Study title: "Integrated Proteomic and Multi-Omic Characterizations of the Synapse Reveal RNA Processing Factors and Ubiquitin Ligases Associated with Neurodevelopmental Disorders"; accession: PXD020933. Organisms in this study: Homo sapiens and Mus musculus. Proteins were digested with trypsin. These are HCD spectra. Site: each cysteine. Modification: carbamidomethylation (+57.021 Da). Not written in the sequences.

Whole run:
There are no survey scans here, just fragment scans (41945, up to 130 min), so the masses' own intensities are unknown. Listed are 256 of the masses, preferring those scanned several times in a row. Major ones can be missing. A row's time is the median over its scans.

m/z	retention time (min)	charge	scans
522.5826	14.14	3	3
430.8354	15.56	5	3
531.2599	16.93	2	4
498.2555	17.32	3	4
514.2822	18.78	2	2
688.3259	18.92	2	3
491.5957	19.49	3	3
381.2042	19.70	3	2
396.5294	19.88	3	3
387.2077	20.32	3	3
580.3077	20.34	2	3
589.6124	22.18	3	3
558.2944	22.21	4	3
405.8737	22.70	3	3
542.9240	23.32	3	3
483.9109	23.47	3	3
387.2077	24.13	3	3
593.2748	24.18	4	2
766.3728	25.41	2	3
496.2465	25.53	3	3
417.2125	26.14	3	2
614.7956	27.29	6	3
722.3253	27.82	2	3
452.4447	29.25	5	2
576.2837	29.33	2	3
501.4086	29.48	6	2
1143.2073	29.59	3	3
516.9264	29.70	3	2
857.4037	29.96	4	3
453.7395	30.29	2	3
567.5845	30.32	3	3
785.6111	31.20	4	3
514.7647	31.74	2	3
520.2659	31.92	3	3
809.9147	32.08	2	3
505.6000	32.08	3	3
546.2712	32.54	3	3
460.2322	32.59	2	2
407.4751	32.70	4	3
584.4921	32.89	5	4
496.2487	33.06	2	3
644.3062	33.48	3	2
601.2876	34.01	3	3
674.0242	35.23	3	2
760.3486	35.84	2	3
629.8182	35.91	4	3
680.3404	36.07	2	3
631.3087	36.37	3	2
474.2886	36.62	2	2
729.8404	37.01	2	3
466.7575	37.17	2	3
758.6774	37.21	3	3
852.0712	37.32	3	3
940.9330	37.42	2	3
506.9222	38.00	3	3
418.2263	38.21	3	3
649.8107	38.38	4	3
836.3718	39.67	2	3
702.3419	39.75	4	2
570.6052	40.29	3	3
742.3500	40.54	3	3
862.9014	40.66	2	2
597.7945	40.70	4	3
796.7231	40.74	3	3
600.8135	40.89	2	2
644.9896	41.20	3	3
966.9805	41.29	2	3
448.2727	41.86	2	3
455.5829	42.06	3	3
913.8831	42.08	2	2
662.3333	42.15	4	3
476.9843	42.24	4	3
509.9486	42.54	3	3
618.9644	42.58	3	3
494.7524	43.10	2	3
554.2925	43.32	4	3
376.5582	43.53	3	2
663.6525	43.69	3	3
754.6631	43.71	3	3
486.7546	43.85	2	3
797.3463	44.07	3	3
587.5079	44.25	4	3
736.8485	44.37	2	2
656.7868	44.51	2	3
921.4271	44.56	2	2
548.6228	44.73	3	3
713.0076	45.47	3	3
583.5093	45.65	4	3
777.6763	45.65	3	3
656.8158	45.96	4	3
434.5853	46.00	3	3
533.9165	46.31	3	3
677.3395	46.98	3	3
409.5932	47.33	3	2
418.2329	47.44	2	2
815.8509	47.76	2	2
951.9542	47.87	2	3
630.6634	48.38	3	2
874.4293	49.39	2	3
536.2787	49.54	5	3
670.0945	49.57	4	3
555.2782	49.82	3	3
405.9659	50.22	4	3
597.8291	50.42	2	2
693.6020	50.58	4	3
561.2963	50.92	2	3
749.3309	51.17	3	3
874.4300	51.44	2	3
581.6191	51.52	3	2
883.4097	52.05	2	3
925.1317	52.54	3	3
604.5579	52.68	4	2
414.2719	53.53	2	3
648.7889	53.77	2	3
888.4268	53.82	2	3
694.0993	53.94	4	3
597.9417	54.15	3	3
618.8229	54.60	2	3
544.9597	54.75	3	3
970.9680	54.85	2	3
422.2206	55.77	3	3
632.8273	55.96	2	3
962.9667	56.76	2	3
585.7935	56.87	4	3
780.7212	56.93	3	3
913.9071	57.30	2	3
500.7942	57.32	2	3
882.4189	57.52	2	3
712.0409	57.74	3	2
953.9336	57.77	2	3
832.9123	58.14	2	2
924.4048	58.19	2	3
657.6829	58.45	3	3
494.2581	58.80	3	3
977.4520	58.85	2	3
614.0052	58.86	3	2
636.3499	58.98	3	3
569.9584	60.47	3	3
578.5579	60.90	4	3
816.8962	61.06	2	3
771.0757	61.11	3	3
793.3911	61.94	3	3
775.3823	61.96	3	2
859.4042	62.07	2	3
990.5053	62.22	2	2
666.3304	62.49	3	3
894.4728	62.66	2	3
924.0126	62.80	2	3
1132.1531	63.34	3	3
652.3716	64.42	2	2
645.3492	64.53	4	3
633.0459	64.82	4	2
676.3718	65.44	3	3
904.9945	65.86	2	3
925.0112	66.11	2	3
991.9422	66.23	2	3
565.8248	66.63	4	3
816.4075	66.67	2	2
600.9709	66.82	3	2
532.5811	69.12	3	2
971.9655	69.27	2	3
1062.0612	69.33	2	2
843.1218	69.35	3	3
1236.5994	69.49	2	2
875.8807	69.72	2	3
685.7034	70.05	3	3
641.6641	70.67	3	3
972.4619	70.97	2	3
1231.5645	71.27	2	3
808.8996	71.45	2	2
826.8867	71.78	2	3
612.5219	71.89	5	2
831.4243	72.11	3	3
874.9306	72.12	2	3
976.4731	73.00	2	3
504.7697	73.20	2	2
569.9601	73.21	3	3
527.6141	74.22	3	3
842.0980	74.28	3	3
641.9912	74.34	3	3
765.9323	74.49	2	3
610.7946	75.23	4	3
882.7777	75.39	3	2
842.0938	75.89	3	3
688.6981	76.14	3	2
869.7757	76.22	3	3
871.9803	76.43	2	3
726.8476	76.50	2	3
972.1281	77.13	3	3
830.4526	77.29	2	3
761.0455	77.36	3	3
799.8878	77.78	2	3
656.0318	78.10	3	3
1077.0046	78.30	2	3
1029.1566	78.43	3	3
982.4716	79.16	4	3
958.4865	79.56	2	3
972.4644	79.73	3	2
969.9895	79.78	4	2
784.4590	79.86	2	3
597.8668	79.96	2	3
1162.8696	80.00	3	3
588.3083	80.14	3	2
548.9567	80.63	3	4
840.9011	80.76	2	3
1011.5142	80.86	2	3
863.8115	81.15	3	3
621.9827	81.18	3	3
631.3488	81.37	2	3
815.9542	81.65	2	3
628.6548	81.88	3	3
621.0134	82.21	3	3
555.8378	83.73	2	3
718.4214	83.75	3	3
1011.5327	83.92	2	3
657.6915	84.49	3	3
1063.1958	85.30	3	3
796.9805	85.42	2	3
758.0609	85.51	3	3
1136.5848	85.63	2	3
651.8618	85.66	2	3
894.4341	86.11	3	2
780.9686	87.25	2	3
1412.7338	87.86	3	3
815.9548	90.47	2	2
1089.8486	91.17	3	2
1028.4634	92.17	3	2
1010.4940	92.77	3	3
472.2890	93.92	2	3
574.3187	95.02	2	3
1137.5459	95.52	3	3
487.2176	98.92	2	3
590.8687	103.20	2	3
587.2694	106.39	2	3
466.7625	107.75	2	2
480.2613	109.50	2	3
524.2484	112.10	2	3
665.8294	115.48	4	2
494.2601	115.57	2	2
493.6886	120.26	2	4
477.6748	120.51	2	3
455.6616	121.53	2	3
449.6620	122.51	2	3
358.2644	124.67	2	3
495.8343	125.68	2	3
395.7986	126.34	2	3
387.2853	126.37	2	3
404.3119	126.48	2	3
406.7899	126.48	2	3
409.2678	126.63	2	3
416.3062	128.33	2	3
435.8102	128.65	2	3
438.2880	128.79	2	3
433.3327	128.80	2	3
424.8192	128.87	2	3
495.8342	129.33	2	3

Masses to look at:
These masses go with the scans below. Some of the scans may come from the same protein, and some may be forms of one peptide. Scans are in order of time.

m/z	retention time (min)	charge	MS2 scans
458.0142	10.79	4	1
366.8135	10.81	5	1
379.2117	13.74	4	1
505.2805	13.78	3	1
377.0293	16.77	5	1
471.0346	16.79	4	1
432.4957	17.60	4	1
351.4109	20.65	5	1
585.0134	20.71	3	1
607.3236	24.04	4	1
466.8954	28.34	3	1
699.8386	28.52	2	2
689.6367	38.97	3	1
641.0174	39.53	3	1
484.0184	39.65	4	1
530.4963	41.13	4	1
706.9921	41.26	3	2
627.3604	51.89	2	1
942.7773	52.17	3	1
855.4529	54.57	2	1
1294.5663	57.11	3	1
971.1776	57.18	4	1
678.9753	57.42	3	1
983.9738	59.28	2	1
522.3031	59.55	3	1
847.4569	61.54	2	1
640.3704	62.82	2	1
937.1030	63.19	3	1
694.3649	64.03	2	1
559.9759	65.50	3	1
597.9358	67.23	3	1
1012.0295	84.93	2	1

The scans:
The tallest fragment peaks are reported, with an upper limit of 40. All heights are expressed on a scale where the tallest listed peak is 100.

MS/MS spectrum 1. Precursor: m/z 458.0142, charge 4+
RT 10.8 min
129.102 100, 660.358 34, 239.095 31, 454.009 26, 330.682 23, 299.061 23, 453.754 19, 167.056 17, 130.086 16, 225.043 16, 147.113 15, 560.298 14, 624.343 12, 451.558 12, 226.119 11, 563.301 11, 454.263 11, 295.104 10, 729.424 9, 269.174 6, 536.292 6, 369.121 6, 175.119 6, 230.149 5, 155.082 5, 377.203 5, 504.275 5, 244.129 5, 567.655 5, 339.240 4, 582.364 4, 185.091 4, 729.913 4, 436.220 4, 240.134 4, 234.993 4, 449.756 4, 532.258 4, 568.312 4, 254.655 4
Identified fragments:
147.113 y1+
377.203 y3+
563.301 y5+
660.358 y6+
330.682 y6++
560.298 y10++
624.343 y11++
454.263 y12+++
729.424 y13++
567.655 y15+++
244.129 b2+
582.364 b5+
129.102 y1-H2O+
130.086 y1-NH3+
226.119 b2-H2O+
453.754 p-NH3++++
339.240 KPI internal
454.009 p-NH3++++ isotope
Best hit: KDKPIKTETKPSVTEK [99%]

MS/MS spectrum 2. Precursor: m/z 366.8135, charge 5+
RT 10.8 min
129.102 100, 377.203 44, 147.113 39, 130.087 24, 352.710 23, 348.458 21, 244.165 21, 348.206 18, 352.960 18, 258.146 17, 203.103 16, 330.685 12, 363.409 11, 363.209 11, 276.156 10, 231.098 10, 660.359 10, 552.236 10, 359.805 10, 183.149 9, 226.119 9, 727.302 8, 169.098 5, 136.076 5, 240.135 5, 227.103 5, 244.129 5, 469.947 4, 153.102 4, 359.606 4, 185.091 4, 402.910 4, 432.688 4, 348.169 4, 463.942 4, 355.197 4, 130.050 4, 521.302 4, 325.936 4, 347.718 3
Identified fragments:
147.113 y1+
276.156 y2+
377.203 y3+
660.359 y6+
330.685 y6++
244.129 b2+
521.302 b9++
129.102 y1-H2O+
130.087 y1-NH3+
258.146 y2-H2O+
226.119 b2-H2O+
227.103 b2-NH3+
355.197 b3-NH3+
363.209 p-NH3^5
363.409 p-NH3^5 isotope
Best hit: KDKPIKTETKPSVTEK isolated at M+1 [90%]

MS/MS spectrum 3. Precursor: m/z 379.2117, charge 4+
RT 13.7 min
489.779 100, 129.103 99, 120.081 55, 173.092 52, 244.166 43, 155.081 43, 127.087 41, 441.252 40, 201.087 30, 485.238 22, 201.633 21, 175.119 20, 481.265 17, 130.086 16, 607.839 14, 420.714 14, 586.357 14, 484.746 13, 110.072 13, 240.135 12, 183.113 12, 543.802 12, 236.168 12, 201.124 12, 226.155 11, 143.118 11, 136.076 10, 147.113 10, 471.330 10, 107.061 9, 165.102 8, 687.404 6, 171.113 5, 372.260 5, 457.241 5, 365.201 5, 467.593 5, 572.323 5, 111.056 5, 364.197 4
Identified fragments:
147.113 y1+
244.166 y2+
372.260 y3+
471.330 y4+
236.168 y4++
586.357 y5+
687.404 y6+
572.323 y10++
607.839 y11++
201.087 b2+
129.103 y1-H2O+
130.086 y1-NH3+
226.155 y2-H2O+
173.092 a2+
457.241 AEKQ internal
Best hit: AEVAEKQATDVKPK [99%]

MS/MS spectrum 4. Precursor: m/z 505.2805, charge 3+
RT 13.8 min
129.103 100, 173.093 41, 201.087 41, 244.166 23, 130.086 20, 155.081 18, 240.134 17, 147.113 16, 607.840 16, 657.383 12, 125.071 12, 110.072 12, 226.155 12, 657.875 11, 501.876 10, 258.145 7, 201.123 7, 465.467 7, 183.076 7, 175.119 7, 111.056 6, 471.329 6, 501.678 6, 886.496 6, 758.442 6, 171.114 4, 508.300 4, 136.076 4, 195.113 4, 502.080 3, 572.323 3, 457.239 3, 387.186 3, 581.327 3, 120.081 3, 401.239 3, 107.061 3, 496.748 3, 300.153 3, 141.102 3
The same neutral mass as scan 3, at another charge and at about the same time. Recurring here: that scan's b2+, y1+, y2+, y4+, y10++ and y11++.
Identified fragments:
147.113 y1+
244.166 y2+
471.329 y4+
758.442 y7+
886.496 y8+
572.323 y10++
607.840 y11++
201.087 b2+
300.153 b3+
129.103 y1-H2O+
130.086 y1-NH3+
226.155 y2-H2O+
183.076 b2-H2O+
173.093 a2+
171.114 VA internal
240.134 EK-H2O internal
258.145 EK internal
387.186 ATDV internal
457.239 AEKQ internal
Best hit: AEVAEKQATDVKPK [99%]

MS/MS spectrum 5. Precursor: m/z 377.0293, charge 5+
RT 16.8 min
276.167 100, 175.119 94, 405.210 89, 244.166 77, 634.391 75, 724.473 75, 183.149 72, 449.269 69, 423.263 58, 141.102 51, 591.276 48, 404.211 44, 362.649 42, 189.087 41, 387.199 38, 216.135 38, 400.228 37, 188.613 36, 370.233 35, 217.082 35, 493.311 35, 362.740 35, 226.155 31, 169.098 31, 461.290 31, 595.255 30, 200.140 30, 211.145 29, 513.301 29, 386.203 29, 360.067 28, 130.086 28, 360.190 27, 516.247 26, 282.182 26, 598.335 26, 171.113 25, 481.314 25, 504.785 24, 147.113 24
Identified fragments:
147.113 y1+
244.166 y2+
724.473 y7+
362.740 y7++
634.391 y12++
423.263 y12+++
493.311 y14+++
216.135 b2+
404.211 b4+
130.086 y1-NH3+
226.155 y2-H2O+
386.203 b4-H2O+
481.314 PAALK internal
Best hit: KSSTPLSEAKKPAALKPK [90%]

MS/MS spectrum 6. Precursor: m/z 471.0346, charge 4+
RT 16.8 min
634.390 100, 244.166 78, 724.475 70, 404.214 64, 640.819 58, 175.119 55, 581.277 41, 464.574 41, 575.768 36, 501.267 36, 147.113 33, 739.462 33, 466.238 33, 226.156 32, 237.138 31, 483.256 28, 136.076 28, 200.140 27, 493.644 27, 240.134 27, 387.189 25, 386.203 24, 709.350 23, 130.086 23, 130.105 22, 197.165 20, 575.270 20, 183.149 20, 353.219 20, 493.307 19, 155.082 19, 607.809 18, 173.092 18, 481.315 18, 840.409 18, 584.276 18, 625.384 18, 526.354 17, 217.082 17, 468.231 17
Same neutral mass as scan 5, at another charge and at about the same time. Recurring here: that scan's b4+, y1+, y2+, y7+, y12++ and y14+++.
Identified fragments:
147.113 y1+
244.166 y2+
724.475 y7+
526.354 y10++
634.390 y12++
739.462 y14++
493.307 y14+++
404.214 b4+
501.267 b5+
130.086 y1-NH3+
226.156 y2-H2O+
625.384 y12-H2O++
386.203 b4-H2O+
387.189 b4-NH3+
483.256 b5-H2O+
200.140 AK internal
217.082 SE internal
240.134 PAA internal
353.219 PAAL internal
481.315 PAALK internal
493.644 y14+++ isotope
Best hit: KSSTPLSEAKKPAALKPK [90%]

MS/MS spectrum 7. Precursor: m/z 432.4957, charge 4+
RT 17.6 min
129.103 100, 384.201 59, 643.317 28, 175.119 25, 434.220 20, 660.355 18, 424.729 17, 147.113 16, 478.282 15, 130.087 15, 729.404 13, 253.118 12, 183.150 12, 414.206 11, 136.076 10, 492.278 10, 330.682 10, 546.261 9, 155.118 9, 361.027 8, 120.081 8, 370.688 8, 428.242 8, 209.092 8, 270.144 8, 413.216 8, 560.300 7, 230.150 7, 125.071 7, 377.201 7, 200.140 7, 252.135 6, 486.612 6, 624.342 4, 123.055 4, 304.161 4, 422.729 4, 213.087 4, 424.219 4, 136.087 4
Identified fragments:
147.113 y1+
377.201 y3+
660.355 y6+
330.682 y6++
560.300 y10++
624.342 y11++
729.404 y13++
486.612 y13+++
270.144 b2+
129.103 y1-H2O+
130.087 y1-NH3+
252.135 b2-H2O+
253.118 b2-NH3+
428.242 p-NH3++++
Best hit: [Delta:H(2)C(2)]-DKPIKTETKPSVTEK [35%] / none of these [65%]

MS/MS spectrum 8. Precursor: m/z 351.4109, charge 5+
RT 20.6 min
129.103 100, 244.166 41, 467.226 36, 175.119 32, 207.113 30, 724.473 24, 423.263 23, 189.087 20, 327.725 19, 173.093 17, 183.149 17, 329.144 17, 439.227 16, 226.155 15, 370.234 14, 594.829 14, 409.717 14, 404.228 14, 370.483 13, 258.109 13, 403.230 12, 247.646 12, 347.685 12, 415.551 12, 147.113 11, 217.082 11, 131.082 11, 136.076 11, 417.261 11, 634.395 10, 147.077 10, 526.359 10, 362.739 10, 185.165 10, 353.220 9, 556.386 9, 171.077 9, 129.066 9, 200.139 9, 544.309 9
Compared with scan 6, this peptide measures about 128.09 Da lighter. Shared peaks include that scan's y1+, y2+, y7+, y10++ and y12++.
Identified fragments:
147.113 y1+
244.166 y2+
556.386 y5+
724.473 y7+
362.739 y7++
526.359 y10++
634.395 y12++
423.263 y12+++
129.103 y1-H2O+
226.155 y2-H2O+
258.109 b3-H2O+
147.077 a2+
353.220 PAAL internal
Best hit: SSTPLSEAKKPAALKPK [90%]

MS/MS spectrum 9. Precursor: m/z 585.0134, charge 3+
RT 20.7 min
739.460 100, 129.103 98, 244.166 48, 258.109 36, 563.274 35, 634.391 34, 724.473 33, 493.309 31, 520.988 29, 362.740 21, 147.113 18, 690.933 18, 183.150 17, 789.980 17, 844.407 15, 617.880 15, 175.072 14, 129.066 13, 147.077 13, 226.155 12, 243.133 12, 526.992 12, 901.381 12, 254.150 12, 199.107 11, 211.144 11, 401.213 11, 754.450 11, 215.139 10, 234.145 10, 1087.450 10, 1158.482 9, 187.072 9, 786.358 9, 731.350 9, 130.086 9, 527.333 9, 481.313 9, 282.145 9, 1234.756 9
Same neutral mass as scan 8, in a different charge state and at about the same time. Recurring here: that scan's y1+, y2+, y7+, y7++ and y12++.
Identified fragments:
147.113 y1+
244.166 y2+
724.473 y7+
362.740 y7++
634.391 y12++
690.933 y13++
739.460 y14++
493.309 y14+++
789.980 y15++
526.992 y15+++
175.072 b2+
129.103 y1-H2O+
130.086 y1-NH3+
226.155 y2-H2O+
258.109 b3-H2O+
147.077 a2+
183.150 PL-CO internal
199.107 TP internal
211.144 PL internal
481.313 PAALK internal
Best hit: SSTPLSEAKKPAALKPK [90%]
Probably mixed in: KVLTGVAGEDAECHAAK (3+), giving y7+ 786.358, y8+ 901.381, y10+ 1087.450, y11+ 1158.482

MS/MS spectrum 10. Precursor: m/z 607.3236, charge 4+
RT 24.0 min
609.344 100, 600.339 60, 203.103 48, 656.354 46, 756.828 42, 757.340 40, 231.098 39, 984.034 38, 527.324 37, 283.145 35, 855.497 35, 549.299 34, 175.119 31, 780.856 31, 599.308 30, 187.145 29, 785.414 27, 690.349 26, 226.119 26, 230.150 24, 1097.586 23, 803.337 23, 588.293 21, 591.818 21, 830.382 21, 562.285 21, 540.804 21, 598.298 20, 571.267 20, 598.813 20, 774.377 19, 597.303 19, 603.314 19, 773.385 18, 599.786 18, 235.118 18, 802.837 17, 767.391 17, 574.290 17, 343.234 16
Identified fragments:
343.234 y3+
527.324 y5+
656.354 y6+
785.414 y7+
1097.586 y10+
549.299 y10++
984.034 y18++
231.098 b2+
767.391 y7-H2O+
203.103 a2+
Best hit: TETKPSVTEKEVPSKEEPSPVK [90%]

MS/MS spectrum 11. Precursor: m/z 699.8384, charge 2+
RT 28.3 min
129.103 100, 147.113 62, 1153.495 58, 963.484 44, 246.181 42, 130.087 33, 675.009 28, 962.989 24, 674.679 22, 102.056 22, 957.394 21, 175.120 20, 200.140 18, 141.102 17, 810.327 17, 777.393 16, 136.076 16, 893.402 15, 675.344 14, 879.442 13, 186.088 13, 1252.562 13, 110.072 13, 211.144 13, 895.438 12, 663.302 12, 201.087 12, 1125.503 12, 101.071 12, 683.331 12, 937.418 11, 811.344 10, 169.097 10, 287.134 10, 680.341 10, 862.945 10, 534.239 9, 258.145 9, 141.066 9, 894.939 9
Identified fragments:
147.113 y1+
246.181 y2+
777.393 b7+
937.418 b8+
1153.495 b10+
1252.562 b11+
129.103 y1-H2O+
130.087 y1-NH3+
141.066 b2-H2O+
1125.503 a10+
102.056 imm(E)
136.076 imm(Y)
Best hit: SALRDAYCSEVK [90%]

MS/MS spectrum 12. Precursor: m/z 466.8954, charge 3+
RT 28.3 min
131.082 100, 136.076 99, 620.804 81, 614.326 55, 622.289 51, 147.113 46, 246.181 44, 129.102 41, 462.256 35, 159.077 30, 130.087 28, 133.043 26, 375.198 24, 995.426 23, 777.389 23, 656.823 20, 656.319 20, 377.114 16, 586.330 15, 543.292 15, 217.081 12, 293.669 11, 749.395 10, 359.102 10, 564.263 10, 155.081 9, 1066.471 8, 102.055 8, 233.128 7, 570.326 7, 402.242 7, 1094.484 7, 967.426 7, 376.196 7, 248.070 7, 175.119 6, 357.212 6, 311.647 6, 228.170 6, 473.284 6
The same neutral mass as scan 11, at another charge and at about the same time. Shared peaks include scan 11's b7+, y1+ and y2+.
Identified fragments:
147.113 y1+
246.181 y2+
462.256 y4+
622.289 y5+
311.647 y5++
564.263 y9++
620.804 y10++
656.319 y11++
159.077 b2+
543.292 b5+
614.326 b6+
777.389 b7+
129.102 y1-H2O+
130.087 y1-NH3+
228.170 y2-H2O+
357.212 y3-H2O+
131.082 a2+
586.330 a6+
749.395 a7+
217.081 SE internal
248.070 CS internal
359.102 CSE-H2O internal
377.114 CSE internal
102.055 imm(E)
133.043 imm(C(cam))
136.076 imm(Y)
656.823 y11++ isotope
Best hit: SALRDAYCSEVK [99%]

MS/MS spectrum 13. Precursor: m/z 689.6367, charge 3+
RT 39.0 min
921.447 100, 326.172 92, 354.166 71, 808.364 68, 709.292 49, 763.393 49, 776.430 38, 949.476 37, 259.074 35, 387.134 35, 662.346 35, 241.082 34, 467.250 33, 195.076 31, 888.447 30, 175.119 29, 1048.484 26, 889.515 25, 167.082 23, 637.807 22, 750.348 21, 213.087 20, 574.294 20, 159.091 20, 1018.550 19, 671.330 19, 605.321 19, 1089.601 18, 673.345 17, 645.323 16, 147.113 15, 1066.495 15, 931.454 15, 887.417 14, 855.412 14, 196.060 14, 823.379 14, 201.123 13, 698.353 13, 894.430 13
Identified fragments:
147.113 y1+
605.321 y5+
662.346 y6+
763.393 y7+
949.476 y8+
750.348 y12++
645.323 y6-NH3+
931.454 y8-H2O+
823.379 y13-NH3++
213.087 b2-CH4SO+
259.074 b2-H2O+
387.134 b3-H2O+
159.091 imm(W)
Best hit: EM[Oxidation]QYFM[Oxidation]QQWTGTNKDK [90%]

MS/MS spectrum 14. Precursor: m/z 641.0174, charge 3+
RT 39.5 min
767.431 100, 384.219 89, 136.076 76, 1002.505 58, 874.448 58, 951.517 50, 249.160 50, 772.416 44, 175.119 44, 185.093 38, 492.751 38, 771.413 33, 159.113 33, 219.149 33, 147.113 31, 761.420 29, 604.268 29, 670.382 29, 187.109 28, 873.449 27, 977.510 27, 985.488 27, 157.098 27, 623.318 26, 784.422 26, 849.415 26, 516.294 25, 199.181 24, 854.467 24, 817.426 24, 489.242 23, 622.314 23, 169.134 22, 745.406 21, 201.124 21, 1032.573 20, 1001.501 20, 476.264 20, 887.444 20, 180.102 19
Identified fragments:
147.113 y1+
670.382 y6+
767.431 y7+
384.219 y7++
854.467 y8+
951.517 y9+
476.264 y9++
187.109 b2+
159.113 a2+
Best hit: VSPSKSPSLSPSPPSPLEK [90%]

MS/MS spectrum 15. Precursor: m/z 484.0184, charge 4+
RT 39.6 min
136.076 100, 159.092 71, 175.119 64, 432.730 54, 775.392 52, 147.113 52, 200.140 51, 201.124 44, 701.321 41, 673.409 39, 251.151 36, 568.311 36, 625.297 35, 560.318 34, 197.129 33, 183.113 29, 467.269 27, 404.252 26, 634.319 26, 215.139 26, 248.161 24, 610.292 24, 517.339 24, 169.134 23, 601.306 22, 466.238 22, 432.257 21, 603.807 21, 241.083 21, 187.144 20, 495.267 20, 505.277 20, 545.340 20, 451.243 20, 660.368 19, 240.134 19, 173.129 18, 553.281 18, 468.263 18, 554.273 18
Identified fragments:
175.119 y1+
432.257 y3+
560.318 y4+
568.311 y9++
136.076 imm(Y)
Best hit: LKETEPVEAYVIQKER isolated at M+1 [90%]

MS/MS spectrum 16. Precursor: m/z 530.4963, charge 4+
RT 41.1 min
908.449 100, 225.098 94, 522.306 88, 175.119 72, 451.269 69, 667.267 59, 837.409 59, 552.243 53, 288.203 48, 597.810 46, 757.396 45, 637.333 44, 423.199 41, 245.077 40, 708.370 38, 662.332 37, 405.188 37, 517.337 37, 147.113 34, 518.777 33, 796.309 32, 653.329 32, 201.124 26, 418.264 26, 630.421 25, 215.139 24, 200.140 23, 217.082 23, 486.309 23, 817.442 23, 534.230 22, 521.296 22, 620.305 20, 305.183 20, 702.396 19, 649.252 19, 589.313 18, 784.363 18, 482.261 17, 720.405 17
Identified fragments:
175.119 y1+
288.203 y2+
451.269 y3+
522.306 y4+
637.333 y5+
708.370 y6+
837.409 y7+
908.449 y8+
518.777 y9++
597.810 y11++
662.332 y12++
784.363 y14++
225.098 b2+
423.199 b4+
552.243 b5+
667.267 b6+
796.309 b7+
620.305 y5-NH3+
653.329 y12-H2O++
405.188 b4-H2O+
534.230 b5-H2O+
649.252 b6-H2O+
200.140 AK internal
217.082 ES internal
245.077 ED internal
Best hit: HSPTEDEESAKAEADAYIR [99%]

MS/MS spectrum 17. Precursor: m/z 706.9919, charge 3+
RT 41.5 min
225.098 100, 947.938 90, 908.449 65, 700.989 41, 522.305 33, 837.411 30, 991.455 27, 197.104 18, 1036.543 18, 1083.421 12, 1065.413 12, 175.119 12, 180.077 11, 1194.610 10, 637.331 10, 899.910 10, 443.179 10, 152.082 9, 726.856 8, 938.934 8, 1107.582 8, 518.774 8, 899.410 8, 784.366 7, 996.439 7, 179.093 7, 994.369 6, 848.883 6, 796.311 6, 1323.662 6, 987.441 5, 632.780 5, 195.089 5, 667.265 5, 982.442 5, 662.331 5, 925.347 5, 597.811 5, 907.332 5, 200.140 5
Same neutral mass as scan 16, in a different charge state and at about the same time. Recurring here: that scan's y4+, y5+, y7+, y8+, y9++, y11++, y12++ and y14++.
Identified fragments:
175.119 y1+
522.305 y4+
637.331 y5+
837.411 y7+
908.449 y8+
1036.543 y9+
518.774 y9++
1107.582 y10+
1194.610 y11+
597.811 y11++
1323.662 y12+
662.331 y12++
726.856 y13++
784.366 y14++
848.883 y15++
899.410 y16++
947.938 y17++
991.455 y18++
225.098 b2+
667.265 b6+
796.311 b7+
925.347 b8+
1083.421 b10+
938.934 y17-H2O++
982.442 y18-H2O++
994.369 b9-H2O+
1065.413 b10-H2O+
632.780 b12-H2O++
197.104 a2+
700.989 p-H2O+++
200.140 AK internal
443.179 PTED internal
899.910 y16++ isotope
Best hit: HSPTEDEESAKAEADAYIR [99%]

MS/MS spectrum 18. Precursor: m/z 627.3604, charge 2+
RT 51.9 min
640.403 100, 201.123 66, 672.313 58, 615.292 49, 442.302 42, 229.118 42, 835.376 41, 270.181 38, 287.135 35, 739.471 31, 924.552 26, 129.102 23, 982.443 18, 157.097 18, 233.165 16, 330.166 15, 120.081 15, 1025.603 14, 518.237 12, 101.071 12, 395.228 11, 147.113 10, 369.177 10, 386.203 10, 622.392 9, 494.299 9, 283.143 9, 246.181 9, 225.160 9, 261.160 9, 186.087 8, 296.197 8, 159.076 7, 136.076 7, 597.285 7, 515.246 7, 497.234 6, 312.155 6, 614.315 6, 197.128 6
Identified fragments:
147.113 y1+
246.181 y2+
442.302 y4+
640.403 y6+
739.471 y7+
924.552 y9+
1025.603 y10+
229.118 b2+
330.166 b3+
515.246 b5+
614.315 b6+
129.102 y1-H2O+
622.392 y6-H2O+
312.155 b3-H2O+
369.177 b4-H2O+
497.234 b5-H2O+
597.285 b6-NH3+
201.123 a2+
159.076 TG internal
186.087 GQ internal
197.128 VP internal
287.135 TGQ internal
296.197 PVV internal
386.203 TGQV internal
395.228 VPTP internal
494.299 PTPVV internal
101.071 imm(Q)
Best hit: DLTGQVPTPVVK [99%]
Probably mixed in: GVLFYGPPGCGK (2+), giving b2+ 157.097, b3+ 270.181, y5+ 518.237, y6+ 615.292, y7+ 672.313, y8+ 835.376, y9+ 982.443

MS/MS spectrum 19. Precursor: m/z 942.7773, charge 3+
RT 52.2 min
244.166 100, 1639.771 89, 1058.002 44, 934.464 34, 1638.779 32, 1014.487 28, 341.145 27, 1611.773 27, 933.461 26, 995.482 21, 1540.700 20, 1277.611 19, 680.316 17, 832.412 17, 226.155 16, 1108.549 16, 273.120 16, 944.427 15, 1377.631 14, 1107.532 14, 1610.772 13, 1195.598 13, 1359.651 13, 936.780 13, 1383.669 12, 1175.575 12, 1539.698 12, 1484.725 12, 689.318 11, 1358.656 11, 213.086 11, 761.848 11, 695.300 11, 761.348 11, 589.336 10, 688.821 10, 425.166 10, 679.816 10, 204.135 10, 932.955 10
Identified fragments:
204.135 y2+
589.336 y5+
832.412 y7+
1195.598 y10+
1383.669 y12+
1484.725 y13+
1014.487 y18++
1058.002 y19++
1107.532 y20++
1277.611 y23++
273.120 b3+
995.482 b10+
695.300 b7-NH3+
936.780 p-H2O+++
341.145 PDQ internal
Best hit: QGSPDQVSPVSEMTSTSLYQDKQEGK [90%]

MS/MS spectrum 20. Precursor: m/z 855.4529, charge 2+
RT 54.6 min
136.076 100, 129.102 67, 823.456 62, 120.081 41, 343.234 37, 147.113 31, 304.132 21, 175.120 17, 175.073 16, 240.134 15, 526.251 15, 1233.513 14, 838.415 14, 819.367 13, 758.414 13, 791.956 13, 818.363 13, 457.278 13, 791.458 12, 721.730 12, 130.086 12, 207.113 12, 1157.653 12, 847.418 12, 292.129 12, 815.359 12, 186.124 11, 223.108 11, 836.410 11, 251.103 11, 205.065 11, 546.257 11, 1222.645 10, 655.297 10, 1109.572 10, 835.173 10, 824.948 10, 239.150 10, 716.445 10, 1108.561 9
Identified fragments:
147.113 y1+
343.234 y3+
457.278 y4+
1108.561 y9+
205.065 b2+
304.132 b3+
129.102 y1-H2O+
130.086 y1-NH3+
1157.653 y10-CH4SO+
240.134 b3-CH4SO+
823.456 p-CH4SO++
136.076 imm(Y)
1109.572 y9+ isotope
Best hit: M[Oxidation]GVGKLEM[Oxidation]YVLNPVK [90%]

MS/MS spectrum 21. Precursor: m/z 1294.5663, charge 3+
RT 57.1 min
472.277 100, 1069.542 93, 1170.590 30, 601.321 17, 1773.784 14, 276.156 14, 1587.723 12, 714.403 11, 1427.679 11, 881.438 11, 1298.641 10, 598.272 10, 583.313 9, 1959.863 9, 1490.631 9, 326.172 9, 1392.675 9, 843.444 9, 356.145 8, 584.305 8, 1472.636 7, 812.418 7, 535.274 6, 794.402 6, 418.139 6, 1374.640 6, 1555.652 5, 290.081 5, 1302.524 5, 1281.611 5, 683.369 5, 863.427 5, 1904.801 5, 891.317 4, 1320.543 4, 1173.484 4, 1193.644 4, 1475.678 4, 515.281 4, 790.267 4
Identified fragments:
276.156 y2+
472.277 y4+
601.321 y5+
714.403 y6+
843.444 y7+
1069.542 y9+
535.274 y9++
1170.590 y10+
1298.641 y11+
1427.679 y12+
1587.723 y13+
1773.784 y15+
1959.863 y17+
515.281 b5+
683.369 b7+
812.418 b8+
1320.543 b12+
1490.631 b14+
583.313 y5-H2O+
1281.611 y11-NH3+
794.402 b8-H2O+
881.438 b9-H3PO4+
1173.484 b11-H2O+
1302.524 b12-H2O+
1392.675 b14-H3PO4+
1472.636 b14-H2O+
1904.801 b18-H2O+
290.081 EC internal
326.172 EPV internal
356.145 PEE internal
418.139 CEQ internal
598.272 PEELE internal
Best hit: EVTKGPAES[Phospho]PDEGITTTEGEGECEQTPEELEPVEK [98%]

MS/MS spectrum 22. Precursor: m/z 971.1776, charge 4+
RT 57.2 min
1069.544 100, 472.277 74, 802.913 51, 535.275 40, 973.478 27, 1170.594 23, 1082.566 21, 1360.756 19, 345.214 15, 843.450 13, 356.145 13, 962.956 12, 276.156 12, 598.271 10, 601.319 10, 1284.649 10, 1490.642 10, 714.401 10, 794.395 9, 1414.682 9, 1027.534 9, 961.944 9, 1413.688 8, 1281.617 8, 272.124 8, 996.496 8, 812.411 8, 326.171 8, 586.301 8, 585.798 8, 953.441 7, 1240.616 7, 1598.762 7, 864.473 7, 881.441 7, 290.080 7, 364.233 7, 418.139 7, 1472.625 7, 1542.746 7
Same neutral mass as scan 21, at another charge and at about the same time. Shared peaks include that scan's y2+, y4+, y5+, y6+, y7+, y9+, y9++ and y10+.
Identified fragments:
276.156 y2+
472.277 y4+
601.319 y5+
714.401 y6+
843.450 y7+
1069.544 y9+
535.275 y9++
1170.594 y10+
585.798 y10++
812.411 b8+
1490.642 b14+
1281.617 y11-NH3+
881.441 b9-H3PO4+
1472.625 b14-H2O+
290.080 EC internal
326.171 EPV internal
356.145 PEE internal
418.139 CEQ internal
598.271 PEELE internal
586.301 y10++ isotope
Best hit: EVTKGPAES[Phospho]PDEGITTTEGEGECEQTPEELEPVEK [75%] / none of these [25%]

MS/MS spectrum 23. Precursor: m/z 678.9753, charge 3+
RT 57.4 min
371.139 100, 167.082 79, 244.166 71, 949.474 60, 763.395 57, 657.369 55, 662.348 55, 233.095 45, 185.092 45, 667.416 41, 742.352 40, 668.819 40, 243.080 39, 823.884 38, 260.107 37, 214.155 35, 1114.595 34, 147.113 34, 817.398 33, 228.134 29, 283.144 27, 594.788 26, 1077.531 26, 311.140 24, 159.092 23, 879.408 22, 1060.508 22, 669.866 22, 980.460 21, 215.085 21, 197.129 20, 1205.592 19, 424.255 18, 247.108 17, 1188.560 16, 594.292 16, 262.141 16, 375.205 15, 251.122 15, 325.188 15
Relative to scan 13, this peptide measures about 31.98 Da lighter. The peaks in common include scan 13's y1+, y6+, y7+ and y8+.
Identified fragments:
147.113 y1+
262.141 y2+
662.348 y6+
763.395 y7+
949.474 y8+
1077.531 y9+
1205.592 y10+
668.819 y11++
742.352 y12++
823.884 y13++
1060.508 y9-NH3+
1188.560 y10-NH3+
594.292 y10-H2O++
594.788 y10-NH3++
879.408 y14-NH3++
243.080 b2-H2O+
371.139 b3-H2O+
233.095 a2+
260.107 MQ internal
283.144 YF-CO internal
311.140 YF internal
159.092 imm(W)
Best hit: EMQYFMQQWTGTNKDK [99%]

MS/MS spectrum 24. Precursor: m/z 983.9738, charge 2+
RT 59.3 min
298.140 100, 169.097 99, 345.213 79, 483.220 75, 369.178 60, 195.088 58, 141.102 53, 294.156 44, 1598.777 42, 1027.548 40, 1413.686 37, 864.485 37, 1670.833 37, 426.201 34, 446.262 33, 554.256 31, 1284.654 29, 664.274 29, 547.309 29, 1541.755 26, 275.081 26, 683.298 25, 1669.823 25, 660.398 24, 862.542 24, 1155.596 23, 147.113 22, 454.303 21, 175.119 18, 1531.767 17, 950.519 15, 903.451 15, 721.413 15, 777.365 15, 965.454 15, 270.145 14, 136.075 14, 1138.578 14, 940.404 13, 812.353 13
Identified fragments:
147.113 y1+
345.213 y3+
446.262 y4+
547.309 y5+
660.398 y6+
864.485 y8+
1027.548 y9+
1155.596 y10+
1284.654 y11+
1413.686 y12+
1541.755 y14+
1598.777 y15+
1669.823 y16+
169.097 b2+
298.140 b3+
369.178 b4+
426.201 b5+
483.220 b6+
554.256 b7+
683.298 b8+
812.353 b9+
940.404 b10+
1138.578 y10-NH3+
141.102 a2+
270.145 a3+
136.075 imm(Y)
1670.833 y16+ isotope
Best hit: [Delta:H(2)C(2)]-AAEAGGAEEQYGFLTTPTK [90%]

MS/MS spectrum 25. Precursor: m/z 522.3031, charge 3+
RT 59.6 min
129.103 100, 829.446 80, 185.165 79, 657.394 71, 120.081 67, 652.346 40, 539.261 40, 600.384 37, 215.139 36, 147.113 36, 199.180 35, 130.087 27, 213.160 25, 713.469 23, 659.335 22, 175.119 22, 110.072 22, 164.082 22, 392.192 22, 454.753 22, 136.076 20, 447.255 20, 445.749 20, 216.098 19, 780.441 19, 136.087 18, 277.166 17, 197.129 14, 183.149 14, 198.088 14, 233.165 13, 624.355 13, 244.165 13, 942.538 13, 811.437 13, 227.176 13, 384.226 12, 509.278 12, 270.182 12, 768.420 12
Identified fragments:
147.113 y1+
447.255 y4+
657.394 y6+
164.082 b1+
277.166 b2+
392.192 b3+
539.261 b4+
652.346 b5+
780.441 b6+
454.753 b7++
129.103 y1-H2O+
130.087 y1-NH3+
768.420 y7-NH3+
384.226 y7-H2O++
445.749 b7-H2O++
136.087 a1+
624.355 a5+
110.072 imm(H)
120.081 imm(F)
Best hit: [Delta:H(2)C(2)]-HLDFLKQPLATQK [85%] / none of these [15%]

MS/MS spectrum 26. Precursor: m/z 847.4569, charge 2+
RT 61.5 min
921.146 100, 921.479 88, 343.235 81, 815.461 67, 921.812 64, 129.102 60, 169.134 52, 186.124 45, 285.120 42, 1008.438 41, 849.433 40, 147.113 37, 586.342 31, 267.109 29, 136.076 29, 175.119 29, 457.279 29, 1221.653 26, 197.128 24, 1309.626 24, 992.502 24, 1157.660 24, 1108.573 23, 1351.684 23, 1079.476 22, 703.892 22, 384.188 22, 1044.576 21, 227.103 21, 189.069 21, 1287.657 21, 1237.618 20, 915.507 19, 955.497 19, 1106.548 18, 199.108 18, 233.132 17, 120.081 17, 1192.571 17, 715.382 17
Relative to scan 20, this peptide measures about 15.99 Da lighter. The peaks in common include scan 20's y1+, y3+, y4+ and y9+. Shifted by that mass: scan 20's b2+ to 189.069.
Identified fragments:
147.113 y1+
343.235 y3+
457.279 y4+
1108.573 y9+
1221.653 y10+
703.892 y12++
189.069 b2+
586.342 b6+
715.382 b7+
1237.618 b11+
1351.684 b12+
129.102 y1-H2O+
815.461 y7-NH3+
1044.576 y9-CH4SO+
1157.660 y10-CH4SO+
1106.548 b10-H2O+
136.076 imm(Y)
Best hit: MGVGKLEM[Oxidation]YVLNPVK [99%]

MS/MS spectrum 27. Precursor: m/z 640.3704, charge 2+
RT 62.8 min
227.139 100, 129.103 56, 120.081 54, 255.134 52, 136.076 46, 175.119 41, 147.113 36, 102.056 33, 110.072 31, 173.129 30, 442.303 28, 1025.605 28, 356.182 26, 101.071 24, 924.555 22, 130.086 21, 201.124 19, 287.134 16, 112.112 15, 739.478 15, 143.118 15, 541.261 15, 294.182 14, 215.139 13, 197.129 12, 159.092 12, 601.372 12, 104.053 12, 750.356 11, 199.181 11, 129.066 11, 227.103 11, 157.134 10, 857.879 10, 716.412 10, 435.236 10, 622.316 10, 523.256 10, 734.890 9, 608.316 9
Identified fragments:
147.113 y1+
442.303 y4+
739.478 y7+
924.555 y9+
1025.605 y10+
255.134 b2+
356.182 b3+
541.261 b5+
129.103 y1-H2O+
130.086 y1-NH3+
523.256 b5-H2O+
622.316 b6-H2O+
227.139 a2+
287.134 TGQ internal
101.071 imm(Q)
Best hit: [Delta:H(2)C(2)]-DLTGQVPTPVVK [35%] / none of these [65%]

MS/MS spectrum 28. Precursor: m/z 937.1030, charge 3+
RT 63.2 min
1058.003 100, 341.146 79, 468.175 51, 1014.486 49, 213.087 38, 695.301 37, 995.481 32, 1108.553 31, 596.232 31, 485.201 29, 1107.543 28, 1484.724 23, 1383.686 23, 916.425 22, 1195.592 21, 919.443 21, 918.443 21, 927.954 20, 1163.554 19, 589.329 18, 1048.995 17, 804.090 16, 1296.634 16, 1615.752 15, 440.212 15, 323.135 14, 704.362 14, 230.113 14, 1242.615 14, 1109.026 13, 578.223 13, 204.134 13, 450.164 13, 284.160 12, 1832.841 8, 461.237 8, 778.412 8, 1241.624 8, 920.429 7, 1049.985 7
Relative to scan 19, this peptide measures about 17.02 Da lighter. Recurring here: that scan's y2+, y5+, y10+, y12+, y13+, y18++, y19++ and y20++.
Identified fragments:
204.134 y2+
461.237 y4+
589.329 y5+
704.362 y6+
995.481 y8+
1108.553 y9+
1195.592 y10+
1296.634 y11+
1383.686 y12+
1484.724 y13+
1615.752 y14+
916.425 y16++
1014.486 y18++
1058.003 y19++
1107.543 y20++
468.175 b5+
596.232 b6+
695.301 b7+
1048.995 y19-H2O++
450.164 b5-H2O+
578.223 b6-H2O+
213.087 PD internal
284.160 VSP internal
341.146 PDQ internal
440.212 PDQV internal
Best hit: [Gln->pyro-Glu]-QGSPDQVSPVSEMTSTSLYQDKQEGK [99%]

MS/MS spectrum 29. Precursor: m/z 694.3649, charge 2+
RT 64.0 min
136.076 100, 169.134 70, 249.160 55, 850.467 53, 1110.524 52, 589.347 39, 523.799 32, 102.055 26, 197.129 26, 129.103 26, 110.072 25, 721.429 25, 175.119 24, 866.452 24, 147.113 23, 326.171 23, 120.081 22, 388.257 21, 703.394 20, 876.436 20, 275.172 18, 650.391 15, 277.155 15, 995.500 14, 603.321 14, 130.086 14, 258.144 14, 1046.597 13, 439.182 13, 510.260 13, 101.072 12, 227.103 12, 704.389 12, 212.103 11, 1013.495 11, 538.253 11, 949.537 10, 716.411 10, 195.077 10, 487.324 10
Identified fragments:
147.113 y1+
275.172 y2+
388.257 y3+
487.324 y4+
650.391 y5+
721.429 y6+
850.467 y7+
949.537 y8+
1046.597 y9+
523.799 y9++
439.182 b4+
538.253 b5+
129.103 y1-H2O+
130.086 y1-NH3+
258.144 y2-NH3+
195.077 b2-H2O+
510.260 a5+
169.134 PV-CO internal
197.129 PV internal
227.103 EP internal
326.171 EPV internal
101.072 imm(Q)
102.055 imm(E)
136.076 imm(Y)
Best hit: E[Dehydrated]TEPVEAYVIQK [55%] / ET[Dehydrated]EPVEAYVIQK [35%]

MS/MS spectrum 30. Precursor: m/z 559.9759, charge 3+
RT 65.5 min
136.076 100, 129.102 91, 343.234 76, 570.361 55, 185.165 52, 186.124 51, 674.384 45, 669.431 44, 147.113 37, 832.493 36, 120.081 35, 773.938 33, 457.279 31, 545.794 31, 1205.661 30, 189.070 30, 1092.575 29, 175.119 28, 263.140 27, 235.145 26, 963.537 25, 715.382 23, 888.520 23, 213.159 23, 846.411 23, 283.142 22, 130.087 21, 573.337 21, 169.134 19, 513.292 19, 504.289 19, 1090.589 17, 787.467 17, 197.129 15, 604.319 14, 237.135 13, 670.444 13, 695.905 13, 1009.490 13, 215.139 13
Relative to scan 26, this peptide measures about 15.99 Da lighter. Shared peaks include that scan's b2+, b7+, y1+, y3+ and y4+. Moved by the same mass: that scan's y9+ to 1092.575, y10+ to 1205.661.
Identified fragments:
147.113 y1+
343.234 y3+
457.279 y4+
570.361 y5+
669.431 y6+
832.493 y7+
963.537 y8+
1092.575 y9+
1205.661 y10+
773.938 y14++
189.070 b2+
715.382 b7+
1009.490 b9+
129.102 y1-H2O+
130.087 y1-NH3+
169.134 PV-CO internal
185.165 VL-CO internal
186.124 GK internal
197.129 PV internal
213.159 VL internal
235.145 YV-CO internal
263.140 YV internal
136.076 imm(Y)
Best hit: MGVGKLEMYVLNPVK [99%]

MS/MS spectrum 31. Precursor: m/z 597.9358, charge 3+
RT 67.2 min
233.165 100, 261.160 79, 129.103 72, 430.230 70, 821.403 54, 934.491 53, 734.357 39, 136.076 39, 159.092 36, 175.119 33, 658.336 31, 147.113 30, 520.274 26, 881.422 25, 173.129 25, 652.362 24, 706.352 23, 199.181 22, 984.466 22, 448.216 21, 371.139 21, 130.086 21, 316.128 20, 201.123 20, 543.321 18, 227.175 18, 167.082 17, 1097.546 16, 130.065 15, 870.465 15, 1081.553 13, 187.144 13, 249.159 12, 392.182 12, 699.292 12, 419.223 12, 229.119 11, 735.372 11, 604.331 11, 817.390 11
Relative to scan 23, the neutral mass is about 243.12 Da lighter. Recurring here: scan 23's y1+. Shifted by that mass: that scan's y6+ to 419.223 (y4+ here), y7+ to 520.274 (y5+ here), y8+ to 706.352 (y6+ here).
Identified fragments:
147.113 y1+
261.160 y2+
419.223 y4+
520.274 y5+
706.352 y6+
699.292 b5+
129.103 y1-H2O+
130.086 y1-NH3+
817.390 y7-NH3+
371.139 b3-H2O+
136.076 imm(Y)
159.092 imm(W)
Best hit: EMQYFMQQWTGTNK [90%]
Probably mixed in: LFLYDLPEGK (2+), giving y4+ 430.230, y7+ 821.403, y8+ 934.491, y9+ 1081.553

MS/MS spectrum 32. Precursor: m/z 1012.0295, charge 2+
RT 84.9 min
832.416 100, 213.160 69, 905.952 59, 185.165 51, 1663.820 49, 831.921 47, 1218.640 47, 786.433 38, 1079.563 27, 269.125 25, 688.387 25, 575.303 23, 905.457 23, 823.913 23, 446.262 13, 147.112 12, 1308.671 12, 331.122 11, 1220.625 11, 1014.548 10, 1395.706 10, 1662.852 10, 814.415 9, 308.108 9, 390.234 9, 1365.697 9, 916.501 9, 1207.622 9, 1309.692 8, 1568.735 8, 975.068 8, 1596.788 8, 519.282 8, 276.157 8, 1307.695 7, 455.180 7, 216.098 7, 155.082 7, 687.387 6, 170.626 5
Identified fragments:
147.112 y1+
276.157 y2+
446.262 y4+
575.303 y5+
688.387 y6+
916.501 y8+
1079.563 y9+
1207.622 y10+
1308.671 y11+
1395.706 y12+
1663.820 y15+
832.416 y15++
905.952 y16++
213.160 b2+
185.165 a2+
155.082 PG internal
269.125 PGN internal
Best hit: VLFPGNSTQYN[Deamidated]ILEGLEK [95%]

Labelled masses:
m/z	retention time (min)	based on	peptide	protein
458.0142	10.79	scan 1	KDKPIKTETKPSVTEK	MAP1B
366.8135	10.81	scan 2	KDKPIKTETKPSVTEK isolated at M+1	MAP1B
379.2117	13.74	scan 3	AEVAEKQATDVKPK	MAP1B
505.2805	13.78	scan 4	AEVAEKQATDVKPK	MAP1B
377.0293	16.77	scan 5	KSSTPLSEAKKPAALKPK	MAP1B
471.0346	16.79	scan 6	KSSTPLSEAKKPAALKPK	MAP1B
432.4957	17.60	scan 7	[Delta:H(2)C(2)]-DKPIKTETKPSVTEK (only a guess)	MAP1B, if the peptide is right
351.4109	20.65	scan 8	SSTPLSEAKKPAALKPK	MAP1B
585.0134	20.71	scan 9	SSTPLSEAKKPAALKPK	MAP1B
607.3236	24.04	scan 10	TETKPSVTEKEVPSKEEPSPVK	MAP1B
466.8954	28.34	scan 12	SALRDAYCSEVK	MAP1B
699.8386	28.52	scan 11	SALRDAYCSEVK	MAP1B
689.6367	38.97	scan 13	EM[Oxidation]QYFM[Oxidation]QQWTGTNKDK	MAP1B
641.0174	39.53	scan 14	VSPSKSPSLSPSPPSPLEK	MAP1B
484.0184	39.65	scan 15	LKETEPVEAYVIQKER isolated at M+1	MAP1B
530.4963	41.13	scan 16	HSPTEDEESAKAEADAYIR	MAP1B
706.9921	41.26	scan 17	HSPTEDEESAKAEADAYIR	MAP1B
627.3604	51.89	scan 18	DLTGQVPTPVVK	MAP1B
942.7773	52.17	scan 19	QGSPDQVSPVSEMTSTSLYQDKQEGK	MAP1B
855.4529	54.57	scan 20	M[Oxidation]GVGKLEM[Oxidation]YVLNPVK	MAP1B
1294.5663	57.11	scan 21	EVTKGPAES[Phospho]PDEGITTTEGEGECEQTPEELEPVEK	MAP1B
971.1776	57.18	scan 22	EVTKGPAES[Phospho]PDEGITTTEGEGECEQTPEELEPVEK (uncertain)	MAP1B, if the peptide is right
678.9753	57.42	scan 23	EMQYFMQQWTGTNKDK	MAP1B
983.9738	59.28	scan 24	[Delta:H(2)C(2)]-AAEAGGAEEQYGFLTTPTK	MAP1B
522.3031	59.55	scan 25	[Delta:H(2)C(2)]-HLDFLKQPLATQK	MAP1B
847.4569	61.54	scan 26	MGVGKLEM[Oxidation]YVLNPVK	MAP1B
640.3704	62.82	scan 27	[Delta:H(2)C(2)]-DLTGQVPTPVVK (only a guess)	MAP1B, if the peptide is right
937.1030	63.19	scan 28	[Gln->pyro-Glu]-QGSPDQVSPVSEMTSTSLYQDKQEGK	MAP1B
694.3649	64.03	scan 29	E[Dehydrated]TEPVEAYVIQK (site uncertain)	MAP1B
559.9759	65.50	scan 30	MGVGKLEMYVLNPVK	MAP1B
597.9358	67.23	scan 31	EMQYFMQQWTGTNK	MAP1B
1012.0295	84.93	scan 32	VLFPGNSTQYN[Deamidated]ILEGLEK	MAP1B

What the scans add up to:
- Scans 1, 2, 3, 4, 5, 6, 8, 9, 10, 11, 12, 13, 14, 15, 16, 17, 18, 19, 20, 21, 23, 24, 25, 26, 28, 29, 30, 31 and 32: 19 peptides of Microtubule-associated protein 1B (MAP1B, P46821). These scans cover residues 415-429, 433-448, 487-504, 507-531, 590-631, 741-758, 867-917, 969-987, 1052-1070, 1221-1232, 1251-1269 and 1436-1461 of its 2468 residues. Scans 7, 22 and 27 may belong here too.